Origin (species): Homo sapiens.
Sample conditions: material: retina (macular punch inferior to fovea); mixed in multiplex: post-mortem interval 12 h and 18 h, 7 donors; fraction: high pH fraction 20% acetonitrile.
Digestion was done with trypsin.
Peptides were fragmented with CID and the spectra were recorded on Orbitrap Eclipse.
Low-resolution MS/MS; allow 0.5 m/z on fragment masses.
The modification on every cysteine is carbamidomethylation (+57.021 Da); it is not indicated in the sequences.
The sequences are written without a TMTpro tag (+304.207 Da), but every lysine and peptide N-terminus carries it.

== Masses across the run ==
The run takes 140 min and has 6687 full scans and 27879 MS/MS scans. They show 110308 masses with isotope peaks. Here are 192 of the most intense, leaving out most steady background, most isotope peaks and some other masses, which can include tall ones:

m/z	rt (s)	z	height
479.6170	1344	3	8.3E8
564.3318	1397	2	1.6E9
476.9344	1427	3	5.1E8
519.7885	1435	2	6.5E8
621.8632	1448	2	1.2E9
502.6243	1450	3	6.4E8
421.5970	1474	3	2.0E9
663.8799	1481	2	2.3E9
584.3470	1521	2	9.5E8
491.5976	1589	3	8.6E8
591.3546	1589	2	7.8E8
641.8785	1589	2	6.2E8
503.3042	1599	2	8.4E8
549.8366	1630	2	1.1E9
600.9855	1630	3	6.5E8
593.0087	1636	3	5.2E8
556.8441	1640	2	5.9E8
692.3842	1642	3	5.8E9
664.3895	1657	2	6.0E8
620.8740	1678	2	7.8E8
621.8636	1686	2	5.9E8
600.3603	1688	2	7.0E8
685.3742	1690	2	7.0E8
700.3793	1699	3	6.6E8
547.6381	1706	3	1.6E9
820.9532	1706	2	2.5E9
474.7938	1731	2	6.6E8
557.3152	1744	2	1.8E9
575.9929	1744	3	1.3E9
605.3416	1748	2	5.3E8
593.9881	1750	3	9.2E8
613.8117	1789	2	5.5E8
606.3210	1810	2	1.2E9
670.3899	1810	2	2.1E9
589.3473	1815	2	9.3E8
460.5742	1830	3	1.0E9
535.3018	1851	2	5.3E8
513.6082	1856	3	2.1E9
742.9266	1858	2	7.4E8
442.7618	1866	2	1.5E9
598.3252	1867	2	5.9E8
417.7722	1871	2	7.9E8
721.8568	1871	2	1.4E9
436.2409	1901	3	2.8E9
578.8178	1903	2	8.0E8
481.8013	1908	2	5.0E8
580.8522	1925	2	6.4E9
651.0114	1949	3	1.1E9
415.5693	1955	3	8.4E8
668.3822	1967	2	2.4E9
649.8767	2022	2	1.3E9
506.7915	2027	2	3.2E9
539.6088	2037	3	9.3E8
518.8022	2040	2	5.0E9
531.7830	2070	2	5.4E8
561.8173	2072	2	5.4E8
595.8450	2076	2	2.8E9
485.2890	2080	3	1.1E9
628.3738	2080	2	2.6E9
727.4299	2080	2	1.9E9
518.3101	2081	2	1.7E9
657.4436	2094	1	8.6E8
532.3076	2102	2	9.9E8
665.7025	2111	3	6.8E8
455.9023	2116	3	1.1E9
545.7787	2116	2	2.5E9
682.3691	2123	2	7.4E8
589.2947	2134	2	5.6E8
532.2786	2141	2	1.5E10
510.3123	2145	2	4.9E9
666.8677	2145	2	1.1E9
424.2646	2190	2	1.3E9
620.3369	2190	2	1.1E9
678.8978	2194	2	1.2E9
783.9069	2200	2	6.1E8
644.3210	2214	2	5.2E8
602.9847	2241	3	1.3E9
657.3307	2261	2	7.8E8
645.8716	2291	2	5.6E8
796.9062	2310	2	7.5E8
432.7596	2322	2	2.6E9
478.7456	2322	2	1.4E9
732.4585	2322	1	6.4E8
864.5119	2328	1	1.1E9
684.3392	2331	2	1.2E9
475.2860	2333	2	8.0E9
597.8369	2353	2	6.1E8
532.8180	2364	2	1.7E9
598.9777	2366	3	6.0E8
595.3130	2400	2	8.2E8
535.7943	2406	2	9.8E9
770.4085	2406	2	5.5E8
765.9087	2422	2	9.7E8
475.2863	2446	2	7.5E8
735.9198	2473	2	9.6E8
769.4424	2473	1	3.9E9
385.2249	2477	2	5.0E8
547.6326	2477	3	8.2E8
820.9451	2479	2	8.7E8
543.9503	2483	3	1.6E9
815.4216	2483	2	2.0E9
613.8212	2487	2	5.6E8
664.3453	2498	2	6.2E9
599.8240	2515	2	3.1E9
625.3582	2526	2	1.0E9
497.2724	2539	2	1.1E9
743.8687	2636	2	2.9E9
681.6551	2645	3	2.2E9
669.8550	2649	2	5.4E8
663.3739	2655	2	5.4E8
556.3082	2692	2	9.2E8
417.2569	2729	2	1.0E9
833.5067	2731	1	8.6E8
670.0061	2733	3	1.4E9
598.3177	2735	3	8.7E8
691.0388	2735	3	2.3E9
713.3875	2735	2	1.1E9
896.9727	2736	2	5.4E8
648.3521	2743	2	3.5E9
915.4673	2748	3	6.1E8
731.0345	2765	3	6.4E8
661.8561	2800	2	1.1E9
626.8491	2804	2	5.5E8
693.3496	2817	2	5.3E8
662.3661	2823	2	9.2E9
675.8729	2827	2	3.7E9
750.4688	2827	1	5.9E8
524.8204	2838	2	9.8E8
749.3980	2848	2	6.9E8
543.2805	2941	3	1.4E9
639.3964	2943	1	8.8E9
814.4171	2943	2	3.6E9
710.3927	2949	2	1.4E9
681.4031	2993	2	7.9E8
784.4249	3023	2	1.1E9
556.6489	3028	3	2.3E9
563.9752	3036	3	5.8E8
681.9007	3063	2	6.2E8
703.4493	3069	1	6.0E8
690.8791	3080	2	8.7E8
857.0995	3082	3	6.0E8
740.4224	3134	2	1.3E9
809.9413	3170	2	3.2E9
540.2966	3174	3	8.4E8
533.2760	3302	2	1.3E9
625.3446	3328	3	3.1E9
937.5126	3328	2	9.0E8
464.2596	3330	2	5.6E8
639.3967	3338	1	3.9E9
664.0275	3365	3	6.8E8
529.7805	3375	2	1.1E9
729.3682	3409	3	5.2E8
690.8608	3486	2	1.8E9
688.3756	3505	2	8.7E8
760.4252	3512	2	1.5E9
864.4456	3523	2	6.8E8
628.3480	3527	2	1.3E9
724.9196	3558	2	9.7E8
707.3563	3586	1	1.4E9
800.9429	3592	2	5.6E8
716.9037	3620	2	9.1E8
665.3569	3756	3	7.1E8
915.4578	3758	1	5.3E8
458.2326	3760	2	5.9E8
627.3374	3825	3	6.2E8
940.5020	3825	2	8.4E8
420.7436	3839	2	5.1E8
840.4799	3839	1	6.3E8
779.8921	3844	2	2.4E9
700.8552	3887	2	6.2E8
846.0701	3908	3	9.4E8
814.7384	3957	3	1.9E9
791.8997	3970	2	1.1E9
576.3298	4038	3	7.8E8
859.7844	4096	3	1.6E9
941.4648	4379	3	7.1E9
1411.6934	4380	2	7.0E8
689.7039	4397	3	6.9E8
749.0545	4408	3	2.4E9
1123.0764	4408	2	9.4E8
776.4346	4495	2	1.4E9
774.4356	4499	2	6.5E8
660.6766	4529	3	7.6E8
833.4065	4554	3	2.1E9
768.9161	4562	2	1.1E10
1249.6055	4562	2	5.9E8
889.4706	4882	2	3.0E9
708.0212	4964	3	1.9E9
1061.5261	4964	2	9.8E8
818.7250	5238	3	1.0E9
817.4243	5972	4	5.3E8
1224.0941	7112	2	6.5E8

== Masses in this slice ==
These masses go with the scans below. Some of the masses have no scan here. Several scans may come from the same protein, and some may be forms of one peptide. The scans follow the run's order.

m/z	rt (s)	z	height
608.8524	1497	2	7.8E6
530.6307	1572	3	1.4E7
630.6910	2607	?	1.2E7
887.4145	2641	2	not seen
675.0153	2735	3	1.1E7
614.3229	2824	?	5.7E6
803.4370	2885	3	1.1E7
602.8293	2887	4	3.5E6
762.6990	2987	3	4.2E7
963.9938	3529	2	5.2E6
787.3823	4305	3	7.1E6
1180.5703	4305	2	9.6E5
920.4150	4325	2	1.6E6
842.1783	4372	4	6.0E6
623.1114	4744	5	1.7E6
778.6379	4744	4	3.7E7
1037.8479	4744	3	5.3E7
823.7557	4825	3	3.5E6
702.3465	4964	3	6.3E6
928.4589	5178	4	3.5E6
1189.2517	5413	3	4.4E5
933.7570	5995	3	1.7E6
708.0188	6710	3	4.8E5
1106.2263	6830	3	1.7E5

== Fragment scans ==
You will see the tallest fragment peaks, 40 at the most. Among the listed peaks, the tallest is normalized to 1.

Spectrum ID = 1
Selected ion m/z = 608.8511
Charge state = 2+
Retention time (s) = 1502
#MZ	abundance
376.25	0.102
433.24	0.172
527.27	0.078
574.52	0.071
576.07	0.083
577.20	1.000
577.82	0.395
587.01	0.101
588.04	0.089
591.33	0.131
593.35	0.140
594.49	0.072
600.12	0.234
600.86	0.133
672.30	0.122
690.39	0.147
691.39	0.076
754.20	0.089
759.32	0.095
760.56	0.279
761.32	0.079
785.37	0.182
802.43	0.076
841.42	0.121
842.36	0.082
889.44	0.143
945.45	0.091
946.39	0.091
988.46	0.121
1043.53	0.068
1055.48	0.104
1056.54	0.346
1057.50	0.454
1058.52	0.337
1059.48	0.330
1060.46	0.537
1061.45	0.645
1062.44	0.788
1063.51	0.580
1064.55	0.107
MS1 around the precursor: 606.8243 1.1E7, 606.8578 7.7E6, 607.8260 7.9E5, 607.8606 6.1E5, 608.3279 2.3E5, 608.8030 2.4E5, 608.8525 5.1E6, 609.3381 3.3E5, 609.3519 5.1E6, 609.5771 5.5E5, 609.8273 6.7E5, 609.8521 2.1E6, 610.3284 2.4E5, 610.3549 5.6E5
Interpreted peaks:
527.27,y5
841.42,y8
376.25,b1
690.39,b4
945.45,b7
672.30,b4-18
600.12,prec-18(2+)
691.39,b4 iso1
842.36,y8 iso1
Possible peptides:
1. ATVNPSAPR, high, 90%

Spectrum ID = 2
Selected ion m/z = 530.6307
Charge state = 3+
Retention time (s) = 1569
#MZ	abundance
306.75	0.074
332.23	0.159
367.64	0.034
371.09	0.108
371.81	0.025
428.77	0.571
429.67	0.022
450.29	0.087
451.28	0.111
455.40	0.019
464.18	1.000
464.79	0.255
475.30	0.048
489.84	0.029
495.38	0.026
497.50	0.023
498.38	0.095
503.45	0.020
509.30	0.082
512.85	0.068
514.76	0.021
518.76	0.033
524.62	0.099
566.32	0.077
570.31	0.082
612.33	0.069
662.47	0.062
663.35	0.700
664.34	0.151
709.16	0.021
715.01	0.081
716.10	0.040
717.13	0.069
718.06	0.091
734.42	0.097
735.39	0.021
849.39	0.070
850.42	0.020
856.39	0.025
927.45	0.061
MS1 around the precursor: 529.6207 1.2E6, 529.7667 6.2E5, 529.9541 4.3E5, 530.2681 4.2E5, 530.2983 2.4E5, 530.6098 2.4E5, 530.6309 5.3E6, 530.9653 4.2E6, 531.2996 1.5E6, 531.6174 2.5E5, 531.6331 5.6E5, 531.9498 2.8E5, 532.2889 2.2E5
Interpreted peaks:
451.28,y1
566.32,y2
663.35,y3
332.23,y3(2+)
734.42,y4
367.64,y4(2+)
849.39,y5
489.84,y6(2+)
475.30,b2
612.33,b3
306.75,b3(2+)
371.09,b4(2+)
856.39,b5
428.77,b5(2+)
927.45,b6
464.18,b6(2+)
512.85,b7(2+)
570.31,b8(2+)
524.62,prec-18(3+)
664.34,y3 iso1
735.39,y4 iso1
850.42,y5 iso1
Possible peptides:
1. AVHEDAPDK, very high, 99%

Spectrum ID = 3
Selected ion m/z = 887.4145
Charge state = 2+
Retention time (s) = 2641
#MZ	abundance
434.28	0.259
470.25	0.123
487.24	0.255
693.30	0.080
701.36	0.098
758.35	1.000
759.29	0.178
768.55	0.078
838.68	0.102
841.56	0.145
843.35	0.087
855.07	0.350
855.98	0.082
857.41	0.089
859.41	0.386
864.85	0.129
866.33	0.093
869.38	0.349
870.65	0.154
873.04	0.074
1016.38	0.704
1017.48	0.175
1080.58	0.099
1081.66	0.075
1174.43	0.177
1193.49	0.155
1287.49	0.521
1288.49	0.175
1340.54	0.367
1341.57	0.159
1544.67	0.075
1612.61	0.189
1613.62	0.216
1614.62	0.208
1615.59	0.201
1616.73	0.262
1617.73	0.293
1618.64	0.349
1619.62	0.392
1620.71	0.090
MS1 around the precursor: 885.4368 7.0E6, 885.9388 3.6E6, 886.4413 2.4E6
Interpreted peaks:
487.24,y4
758.35,y7
1193.49,y10
1340.54,y11
434.28,b1
1016.38,b5
1174.43,b7
1287.49,b8
470.25,y4-17
759.29,y7 iso1
1017.48,b5 iso1
1288.49,b8 iso1
1341.57,y11 iso1
Possible peptides:
1. EFCCDSALPQSR, very high, 99%

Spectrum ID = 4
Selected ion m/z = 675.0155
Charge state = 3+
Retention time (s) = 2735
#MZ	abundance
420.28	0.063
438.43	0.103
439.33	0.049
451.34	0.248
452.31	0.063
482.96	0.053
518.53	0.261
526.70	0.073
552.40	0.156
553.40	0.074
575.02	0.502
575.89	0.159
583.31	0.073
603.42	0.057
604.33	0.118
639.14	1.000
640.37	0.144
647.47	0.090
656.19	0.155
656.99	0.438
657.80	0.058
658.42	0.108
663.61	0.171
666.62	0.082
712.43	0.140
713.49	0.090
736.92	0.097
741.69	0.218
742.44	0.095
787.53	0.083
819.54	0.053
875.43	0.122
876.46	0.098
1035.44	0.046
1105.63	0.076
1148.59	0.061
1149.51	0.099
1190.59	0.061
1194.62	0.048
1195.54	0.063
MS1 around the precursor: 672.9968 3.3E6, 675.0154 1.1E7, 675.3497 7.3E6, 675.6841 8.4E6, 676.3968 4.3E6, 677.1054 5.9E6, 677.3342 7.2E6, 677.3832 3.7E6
Interpreted peaks:
451.34,y1
552.40,y2
712.43,y3
875.43,y4
438.43,y4(2+)
420.28,b1
482.96,b6(2+)
1035.44,b7
518.53,b7(2+)
1148.59,b8
575.02,b8(2+)
656.19,b9(2+)
647.47,b9-18(2+)
452.31,y1 iso1
553.40,y2 iso1
Possible peptides:
1. DAETNEAIYCTK, high, 90%

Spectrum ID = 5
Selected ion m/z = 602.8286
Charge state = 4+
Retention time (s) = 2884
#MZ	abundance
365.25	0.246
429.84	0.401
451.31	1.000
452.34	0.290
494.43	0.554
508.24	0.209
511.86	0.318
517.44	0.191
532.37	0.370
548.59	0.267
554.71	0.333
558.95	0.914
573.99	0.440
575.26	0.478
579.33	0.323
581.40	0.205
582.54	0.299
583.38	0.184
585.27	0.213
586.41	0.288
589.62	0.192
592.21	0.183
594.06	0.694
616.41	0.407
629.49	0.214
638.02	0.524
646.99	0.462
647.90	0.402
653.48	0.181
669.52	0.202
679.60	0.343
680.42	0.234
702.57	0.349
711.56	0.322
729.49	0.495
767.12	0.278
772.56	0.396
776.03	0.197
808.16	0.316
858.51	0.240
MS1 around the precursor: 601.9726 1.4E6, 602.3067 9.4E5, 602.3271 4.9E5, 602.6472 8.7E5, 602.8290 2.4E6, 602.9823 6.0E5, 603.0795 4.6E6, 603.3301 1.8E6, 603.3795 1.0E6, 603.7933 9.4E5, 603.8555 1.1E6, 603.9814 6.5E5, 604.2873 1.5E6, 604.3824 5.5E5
Interpreted peaks:
451.31,y1
579.33,y2
646.99,y9(2+)
711.56,y10(2+)
776.03,y11(2+)
616.41,b3
729.49,b4
858.51,b5
772.56,b11(2+)
808.16,b12(2+)
767.12,y11-18(2+)
452.34,y1 iso1
Possible peptides:
1. TPIIEEEQNNAANTQK, very high, 99%

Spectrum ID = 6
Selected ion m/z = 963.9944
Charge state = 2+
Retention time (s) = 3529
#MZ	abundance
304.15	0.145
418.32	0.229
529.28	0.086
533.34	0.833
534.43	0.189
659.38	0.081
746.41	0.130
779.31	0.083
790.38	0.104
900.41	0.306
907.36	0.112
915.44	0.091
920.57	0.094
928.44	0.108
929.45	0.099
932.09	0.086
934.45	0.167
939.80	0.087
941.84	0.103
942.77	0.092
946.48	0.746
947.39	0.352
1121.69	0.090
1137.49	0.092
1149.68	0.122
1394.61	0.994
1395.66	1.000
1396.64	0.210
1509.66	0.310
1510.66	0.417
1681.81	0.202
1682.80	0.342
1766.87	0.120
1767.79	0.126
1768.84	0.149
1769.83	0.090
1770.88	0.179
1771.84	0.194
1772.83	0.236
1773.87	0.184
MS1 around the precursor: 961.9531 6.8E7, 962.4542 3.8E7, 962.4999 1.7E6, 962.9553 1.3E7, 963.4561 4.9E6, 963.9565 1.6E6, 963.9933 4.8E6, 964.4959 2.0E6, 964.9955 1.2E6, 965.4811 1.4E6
Interpreted peaks:
907.36,y8
1137.49,y10
1394.61,y13
1509.66,y14
418.32,b1
533.34,b2
790.38,b5
1681.81,b13
746.41,y14-18(2+)
534.43,b2 iso1
1395.66,y13 iso1
Possible peptides:
1. IN(+0.98)GTVTENMSLTDAR, moderate, 65%

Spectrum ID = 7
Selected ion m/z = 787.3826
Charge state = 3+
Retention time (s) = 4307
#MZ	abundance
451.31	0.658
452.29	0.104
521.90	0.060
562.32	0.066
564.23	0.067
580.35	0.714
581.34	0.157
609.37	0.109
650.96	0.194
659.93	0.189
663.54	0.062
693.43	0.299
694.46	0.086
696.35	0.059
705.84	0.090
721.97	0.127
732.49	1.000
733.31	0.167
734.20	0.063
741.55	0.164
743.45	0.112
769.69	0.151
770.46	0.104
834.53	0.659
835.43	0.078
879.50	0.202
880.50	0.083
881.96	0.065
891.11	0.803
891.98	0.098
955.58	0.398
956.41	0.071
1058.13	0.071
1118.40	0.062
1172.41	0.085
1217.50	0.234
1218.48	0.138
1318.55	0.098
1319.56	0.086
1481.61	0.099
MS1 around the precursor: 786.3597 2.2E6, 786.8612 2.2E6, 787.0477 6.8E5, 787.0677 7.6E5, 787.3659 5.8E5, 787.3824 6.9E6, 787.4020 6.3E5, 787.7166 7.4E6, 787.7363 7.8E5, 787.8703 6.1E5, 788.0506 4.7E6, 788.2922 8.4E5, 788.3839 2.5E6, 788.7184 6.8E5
Interpreted peaks:
451.31,y1
580.35,y2
693.43,y3
879.50,y5
521.90,y6(2+)
743.45,b3
1118.40,b6
1217.50,b7
609.37,b7(2+)
1318.55,b8
659.93,b8(2+)
1481.61,b9
741.55,b9(2+)
769.69,b10(2+)
834.53,b11(2+)
955.58,b13(2+)
650.96,b8-18(2+)
732.49,b9-18(2+)
891.11,y12(2+) or b12(2+)
452.29,y1 iso1
581.34,y2 iso1
694.46,y3 iso1
880.50,y5 iso1
1218.48,b7 iso1
1319.56,b8 iso1
Possible peptides:
1. CDYMDEVTYGELEK, very high, 99%

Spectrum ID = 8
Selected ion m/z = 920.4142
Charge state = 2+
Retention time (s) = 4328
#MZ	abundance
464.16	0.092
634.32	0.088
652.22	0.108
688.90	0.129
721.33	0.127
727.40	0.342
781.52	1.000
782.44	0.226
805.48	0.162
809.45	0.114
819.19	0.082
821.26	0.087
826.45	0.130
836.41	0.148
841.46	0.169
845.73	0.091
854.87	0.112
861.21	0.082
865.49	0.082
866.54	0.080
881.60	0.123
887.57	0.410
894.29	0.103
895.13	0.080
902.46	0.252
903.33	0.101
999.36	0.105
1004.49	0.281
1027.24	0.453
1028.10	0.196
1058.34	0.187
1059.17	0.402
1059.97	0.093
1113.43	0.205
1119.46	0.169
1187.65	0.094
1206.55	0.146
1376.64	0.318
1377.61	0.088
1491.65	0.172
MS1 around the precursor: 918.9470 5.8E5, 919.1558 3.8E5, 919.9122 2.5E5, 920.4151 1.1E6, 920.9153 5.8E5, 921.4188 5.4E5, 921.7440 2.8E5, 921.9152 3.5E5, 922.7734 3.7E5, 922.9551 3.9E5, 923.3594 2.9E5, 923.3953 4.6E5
Interpreted peaks:
464.16,y4
634.32,y6
721.33,y7
836.41,y8
999.36,y9
1113.43,y10
727.40,b3
841.46,b4
1004.49,b5
1119.46,b6
1206.55,b7
1376.64,b9
1491.65,b10
1377.61,b9 iso1
Possible peptides:
1. CYVNYDSGLDCGI, very high, 99%

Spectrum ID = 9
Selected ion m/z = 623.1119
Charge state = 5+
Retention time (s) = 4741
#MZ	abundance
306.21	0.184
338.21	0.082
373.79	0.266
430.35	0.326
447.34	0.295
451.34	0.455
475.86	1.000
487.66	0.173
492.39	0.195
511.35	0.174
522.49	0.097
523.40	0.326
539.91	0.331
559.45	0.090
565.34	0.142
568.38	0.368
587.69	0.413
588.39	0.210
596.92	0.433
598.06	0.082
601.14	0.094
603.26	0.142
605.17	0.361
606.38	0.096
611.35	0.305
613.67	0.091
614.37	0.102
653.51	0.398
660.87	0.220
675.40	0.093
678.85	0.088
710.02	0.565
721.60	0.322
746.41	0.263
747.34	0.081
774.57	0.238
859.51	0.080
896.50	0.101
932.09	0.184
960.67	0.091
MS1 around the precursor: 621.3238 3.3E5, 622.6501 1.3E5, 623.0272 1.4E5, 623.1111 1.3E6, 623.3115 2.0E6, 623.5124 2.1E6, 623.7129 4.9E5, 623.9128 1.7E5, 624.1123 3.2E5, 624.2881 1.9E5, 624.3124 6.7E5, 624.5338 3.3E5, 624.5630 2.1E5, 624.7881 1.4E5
Interpreted peaks:
451.34,y1
611.35,y2
306.21,y2(2+)
447.34,y6(2+)
475.86,y7(2+)
511.35,y8(2+)
539.91,y9(2+)
568.38,y10(2+)
596.92,y11(2+)
660.87,y13(2+)
675.40,b3
746.41,b4
859.51,b5
896.50,b13(2+)
932.09,b14(2+)
960.67,b15(2+) or y18-18(2+)
747.34,b4 iso1
Possible peptides:
1. LQEALDAEMLEDEAGGGGAGPGGACK, high, 90%

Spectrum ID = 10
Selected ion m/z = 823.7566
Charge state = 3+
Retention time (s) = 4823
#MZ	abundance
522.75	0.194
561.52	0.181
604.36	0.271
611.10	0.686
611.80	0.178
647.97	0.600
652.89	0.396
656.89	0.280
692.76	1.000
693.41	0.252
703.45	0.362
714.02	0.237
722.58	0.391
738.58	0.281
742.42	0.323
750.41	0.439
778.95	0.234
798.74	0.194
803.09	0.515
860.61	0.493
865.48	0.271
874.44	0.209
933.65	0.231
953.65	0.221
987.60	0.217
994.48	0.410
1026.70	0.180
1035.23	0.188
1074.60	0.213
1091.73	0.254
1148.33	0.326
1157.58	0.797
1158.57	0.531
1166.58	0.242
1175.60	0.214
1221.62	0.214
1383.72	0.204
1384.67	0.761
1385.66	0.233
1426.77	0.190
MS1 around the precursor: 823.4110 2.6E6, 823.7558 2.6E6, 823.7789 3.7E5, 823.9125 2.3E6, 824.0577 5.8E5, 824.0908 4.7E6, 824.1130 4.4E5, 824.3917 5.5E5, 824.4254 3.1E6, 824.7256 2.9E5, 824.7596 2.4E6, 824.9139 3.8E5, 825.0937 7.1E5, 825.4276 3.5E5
Interpreted peaks:
693.41,y5
750.41,y6
865.48,y7
994.48,y8
1157.58,y9
647.97,y10(2+)
933.65,y15(2+)
1026.70,y17(2+)
604.36,b3
703.45,b4
1074.60,b7
1175.60,b8
656.89,b9(2+)
738.58,b10(2+)
803.09,b11(2+)
860.61,b12(2+)
953.65,b14(2+)
1035.23,b15(2+)
1091.73,b16(2+)
1148.33,b17(2+)
1158.57,y9 iso1
Possible peptides:
1. LADVLEETHYEN(+0.98)GEYIIR, very high, 99%

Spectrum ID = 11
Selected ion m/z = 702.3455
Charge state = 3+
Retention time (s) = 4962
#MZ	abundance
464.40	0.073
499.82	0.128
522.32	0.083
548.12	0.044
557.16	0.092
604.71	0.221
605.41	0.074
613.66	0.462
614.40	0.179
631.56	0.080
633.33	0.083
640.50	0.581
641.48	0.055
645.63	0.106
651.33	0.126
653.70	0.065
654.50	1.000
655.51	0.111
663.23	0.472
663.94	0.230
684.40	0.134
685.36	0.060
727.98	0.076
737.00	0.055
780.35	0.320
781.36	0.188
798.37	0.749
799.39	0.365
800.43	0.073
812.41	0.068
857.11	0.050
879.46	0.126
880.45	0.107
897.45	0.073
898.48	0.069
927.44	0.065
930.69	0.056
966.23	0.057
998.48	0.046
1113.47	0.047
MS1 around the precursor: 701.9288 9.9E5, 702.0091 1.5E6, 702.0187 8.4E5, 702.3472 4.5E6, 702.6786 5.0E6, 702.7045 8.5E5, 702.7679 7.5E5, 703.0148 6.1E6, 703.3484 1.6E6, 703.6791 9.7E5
Interpreted peaks:
522.32,y4
651.33,y5
798.37,y6
897.45,y7
684.40,b3
812.41,b4
927.44,b5
998.48,b6
499.82,b6(2+)
604.71,b8(2+)
654.50,b9(2+)
727.98,b10(2+)
857.11,b12(2+)
930.69,b13(2+)
633.33,y5-18
780.35,y6-18
879.46,y7-18
645.63,b9-18(2+)
685.36,b3 iso1
799.39,y6 iso1
Possible peptides:
1. ESYQDAN(-17.03)LVFEEFAR, moderate, 75%

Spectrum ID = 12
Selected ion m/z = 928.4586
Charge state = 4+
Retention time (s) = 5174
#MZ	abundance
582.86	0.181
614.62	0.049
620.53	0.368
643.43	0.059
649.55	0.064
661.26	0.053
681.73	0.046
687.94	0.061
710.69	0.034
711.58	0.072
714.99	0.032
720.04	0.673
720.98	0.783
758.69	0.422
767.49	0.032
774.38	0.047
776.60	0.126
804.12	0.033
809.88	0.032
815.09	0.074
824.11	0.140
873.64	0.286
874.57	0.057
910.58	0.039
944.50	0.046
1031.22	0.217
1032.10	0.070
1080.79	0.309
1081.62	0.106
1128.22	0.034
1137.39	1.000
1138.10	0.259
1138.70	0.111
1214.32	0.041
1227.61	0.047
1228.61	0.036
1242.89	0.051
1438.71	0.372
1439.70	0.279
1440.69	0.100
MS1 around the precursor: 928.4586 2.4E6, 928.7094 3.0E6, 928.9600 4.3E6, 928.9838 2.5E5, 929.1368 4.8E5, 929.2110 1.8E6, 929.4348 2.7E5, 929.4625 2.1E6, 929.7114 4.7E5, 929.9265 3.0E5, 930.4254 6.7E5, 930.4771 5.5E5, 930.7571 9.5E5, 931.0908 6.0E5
Interpreted peaks:
661.26,y5
774.38,y6
944.50,y8
1227.61,y11
1438.71,y14
720.04,y14(2+)
776.60,y15(2+)
824.11,b12(2+)
873.64,b13(2+)
1031.22,b16(2+)
1080.79,b17(2+)
1137.39,b18(2+)
1214.32,b20(2+)
1242.89,b21(2+)
1128.22,b18-18(2+)
1228.61,y11 iso1
1439.70,y14 iso1
Possible peptides:
1. DNPHFEN(+0.98)GETSIVISDVLPGGPADGLLQENDR, moderate, 65%
2. DN(+0.98)PHFENGETSIVISDVLPGGPADGLLQENDR, very low, 10%
Positional isomers that this scan does not fully resolve.

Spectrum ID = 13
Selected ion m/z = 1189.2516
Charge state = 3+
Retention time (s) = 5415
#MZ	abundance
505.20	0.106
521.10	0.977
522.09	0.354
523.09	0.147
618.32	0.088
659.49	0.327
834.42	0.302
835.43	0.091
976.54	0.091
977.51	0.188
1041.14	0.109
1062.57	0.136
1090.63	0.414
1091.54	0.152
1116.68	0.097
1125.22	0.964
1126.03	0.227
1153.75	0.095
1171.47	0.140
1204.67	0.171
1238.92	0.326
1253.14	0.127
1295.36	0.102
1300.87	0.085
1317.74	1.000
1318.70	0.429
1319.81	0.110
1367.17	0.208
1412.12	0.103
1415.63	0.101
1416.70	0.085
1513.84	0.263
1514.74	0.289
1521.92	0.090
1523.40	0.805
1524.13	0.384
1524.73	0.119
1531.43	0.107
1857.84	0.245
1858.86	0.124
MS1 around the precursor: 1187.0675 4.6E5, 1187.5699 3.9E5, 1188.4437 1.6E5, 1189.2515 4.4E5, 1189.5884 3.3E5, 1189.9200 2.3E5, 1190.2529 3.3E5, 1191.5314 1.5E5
Interpreted peaks:
505.20,y4
618.32,y5
834.42,y7
1062.57,y9
976.54,y17(2+)
1125.22,y20(2+)
1238.92,y22(2+)
1295.36,y23(2+)
977.51,b6
1090.63,b7
1204.67,b8
1317.74,b9
659.49,b9(2+)
1367.17,b22(2+)
1531.43,b25(2+)
1415.63,y12-18
835.43,y7 iso1
1091.54,b7 iso1
1318.70,b9 iso1
Possible peptides:
1. DSQQTLINIPSLNDSDSEIEDISEIESNR, high, 90%

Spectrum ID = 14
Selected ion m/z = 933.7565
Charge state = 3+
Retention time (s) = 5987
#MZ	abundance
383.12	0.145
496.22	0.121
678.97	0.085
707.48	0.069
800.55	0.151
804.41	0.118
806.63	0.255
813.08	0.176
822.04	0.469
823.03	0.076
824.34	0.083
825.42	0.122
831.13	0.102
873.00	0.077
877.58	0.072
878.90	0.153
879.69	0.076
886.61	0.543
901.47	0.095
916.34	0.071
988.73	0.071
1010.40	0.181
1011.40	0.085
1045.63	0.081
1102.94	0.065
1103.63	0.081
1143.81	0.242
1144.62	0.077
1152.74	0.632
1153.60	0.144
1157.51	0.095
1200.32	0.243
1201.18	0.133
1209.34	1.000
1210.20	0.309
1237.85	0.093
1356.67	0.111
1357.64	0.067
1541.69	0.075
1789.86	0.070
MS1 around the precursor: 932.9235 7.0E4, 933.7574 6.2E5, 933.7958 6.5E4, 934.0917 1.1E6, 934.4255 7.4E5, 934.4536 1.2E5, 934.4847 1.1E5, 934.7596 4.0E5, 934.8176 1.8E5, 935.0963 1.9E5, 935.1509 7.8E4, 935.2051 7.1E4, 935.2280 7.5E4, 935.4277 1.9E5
Interpreted peaks:
383.12,y3
496.22,y4
824.34,y7
1010.40,y9
1157.51,y10
804.41,b5
1356.67,b9
678.97,b9(2+)
707.48,b10(2+)
1541.69,b11
822.04,b12(2+)
1789.86,b13
988.73,b15(2+)
1045.63,b16(2+)
1102.94,b17(2+)
1152.74,b18(2+)
1209.34,b19(2+)
1237.85,b20(2+)
813.08,b12-18(2+)
886.61,b13-18(2+)
1200.32,b19-18(2+)
1011.40,y9 iso1
1357.64,b9 iso1
Possible peptides:
1. AENGQFEEFGQTFGENDVIGCF, high, 90%

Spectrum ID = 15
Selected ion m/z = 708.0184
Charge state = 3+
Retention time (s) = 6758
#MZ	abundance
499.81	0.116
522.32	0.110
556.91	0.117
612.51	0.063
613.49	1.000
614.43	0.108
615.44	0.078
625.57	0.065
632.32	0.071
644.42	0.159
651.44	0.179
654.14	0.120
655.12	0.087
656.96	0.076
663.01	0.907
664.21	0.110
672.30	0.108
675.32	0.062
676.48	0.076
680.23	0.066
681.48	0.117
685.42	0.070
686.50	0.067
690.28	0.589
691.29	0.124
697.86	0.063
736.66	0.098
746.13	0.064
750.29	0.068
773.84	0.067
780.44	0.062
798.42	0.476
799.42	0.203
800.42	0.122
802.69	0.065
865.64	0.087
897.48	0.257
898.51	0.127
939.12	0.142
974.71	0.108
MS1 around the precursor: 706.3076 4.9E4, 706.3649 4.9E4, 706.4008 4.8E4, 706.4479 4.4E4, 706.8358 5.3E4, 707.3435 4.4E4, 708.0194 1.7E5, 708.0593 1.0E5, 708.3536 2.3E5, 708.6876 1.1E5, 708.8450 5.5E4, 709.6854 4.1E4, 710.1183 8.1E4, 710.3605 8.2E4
Interpreted peaks:
522.32,y4
651.44,y5
798.42,y6
897.48,y7
556.91,b7(2+)
613.49,b8(2+)
663.01,b9(2+)
736.66,b10(2+)
865.64,b12(2+)
939.12,b13(2+)
974.71,b14(2+)
780.44,y6-18
654.14,b9-18(2+)
799.42,y6 iso1
898.51,y7 iso1
Possible peptides:
1. ESYQDANLVFEEFAR, high, 90%

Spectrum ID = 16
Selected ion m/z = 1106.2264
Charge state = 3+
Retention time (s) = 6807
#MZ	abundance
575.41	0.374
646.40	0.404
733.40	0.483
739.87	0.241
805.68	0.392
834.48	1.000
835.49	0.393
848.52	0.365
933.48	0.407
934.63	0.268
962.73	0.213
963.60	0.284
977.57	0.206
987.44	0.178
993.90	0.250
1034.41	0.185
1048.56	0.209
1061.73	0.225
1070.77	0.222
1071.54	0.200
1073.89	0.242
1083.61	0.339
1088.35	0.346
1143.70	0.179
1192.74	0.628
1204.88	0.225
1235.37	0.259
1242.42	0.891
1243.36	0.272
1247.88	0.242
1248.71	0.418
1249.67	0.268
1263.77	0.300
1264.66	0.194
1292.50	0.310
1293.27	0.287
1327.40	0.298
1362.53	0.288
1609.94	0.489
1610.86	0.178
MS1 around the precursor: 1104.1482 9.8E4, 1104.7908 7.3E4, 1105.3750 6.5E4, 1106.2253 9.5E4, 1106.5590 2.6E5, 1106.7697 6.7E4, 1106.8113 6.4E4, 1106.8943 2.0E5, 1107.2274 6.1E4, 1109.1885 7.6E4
Interpreted peaks:
575.41,y5
646.40,y6
733.40,y7
834.48,y8
933.48,y9
1061.73,y11
1263.77,y13
1235.37,y24(2+)
848.52,b5
977.57,b6
1248.71,b9
1609.94,b12
805.68,b12(2+)
1192.74,b20(2+)
1242.42,b21(2+)
1292.50,b22(2+)
1327.40,b23-18(2+)
835.49,y8 iso1
934.63,y9 iso1
1249.67,b9 iso1
1264.66,y13 iso1
1610.86,b12 iso1
Possible peptides:
1. DSEIVEGTITFISEVESDGAVTSAGTEIR, high, 90%

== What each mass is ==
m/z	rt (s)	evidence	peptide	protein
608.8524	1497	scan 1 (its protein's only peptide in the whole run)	ATVNPSAPR	CD14 (rests on one peptide)
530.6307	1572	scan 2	AVHEDAPDK	PPME1
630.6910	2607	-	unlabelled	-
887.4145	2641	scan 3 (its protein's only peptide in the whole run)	EFCCDSALPQSR	MSH3 (rests on one peptide)
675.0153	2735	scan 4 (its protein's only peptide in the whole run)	DAETNEAIYCTK	RALGAPA1 (rests on one peptide)
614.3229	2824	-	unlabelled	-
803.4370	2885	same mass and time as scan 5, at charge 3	TPIIEEEQNNAANTQK	OXR1
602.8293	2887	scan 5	TPIIEEEQNNAANTQK	OXR1
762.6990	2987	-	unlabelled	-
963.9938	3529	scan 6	IN(+0.98)GTVTENMSLTDAR (uncertain)	TJP2, if the peptide is right
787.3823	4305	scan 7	CDYMDEVTYGELEK	HNRNPUL2
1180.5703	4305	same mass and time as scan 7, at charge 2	CDYMDEVTYGELEK	HNRNPUL2
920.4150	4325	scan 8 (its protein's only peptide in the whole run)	CYVNYDSGLDCGI	EEF1AKMT1 (rests on one peptide)
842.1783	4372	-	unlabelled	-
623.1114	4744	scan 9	LQEALDAEMLEDEAGGGGAGPGGACK	HNRNPUL2
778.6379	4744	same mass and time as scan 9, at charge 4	LQEALDAEMLEDEAGGGGAGPGGACK	HNRNPUL2
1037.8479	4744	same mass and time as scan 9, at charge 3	LQEALDAEMLEDEAGGGGAGPGGACK	HNRNPUL2
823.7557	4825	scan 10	LADVLEETHYEN(+0.98)GEYIIR	PRKG1
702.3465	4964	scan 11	ESYQDAN(-17.03)LVFEEFAR (uncertain)	SAG, if the peptide is right
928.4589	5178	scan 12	DNPHFEN(+0.98)GETSIVISDVLPGGPADGLLQENDR (uncertain)	TJP2, if the peptide is right
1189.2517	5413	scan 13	DSQQTLINIPSLNDSDSEIEDISEIESNR	TJP2
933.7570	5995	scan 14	AENGQFEEFGQTFGENDVIGCF	HNRNPUL2
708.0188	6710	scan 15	ESYQDANLVFEEFAR	SAG
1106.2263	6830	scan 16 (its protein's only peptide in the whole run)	DSEIVEGTITFISEVESDGAVTSAGTEIR	BOD1L1 (rests on one peptide)

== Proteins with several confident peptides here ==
- Scans 7, 9 and 14: 3 peptides of Heterogeneous nuclear ribonucleoprotein U-like protein 2 (HNRNPUL2, Q1KMD3). These scans cover residues 33-58, 343-364 and 602-615 of its 747 residues.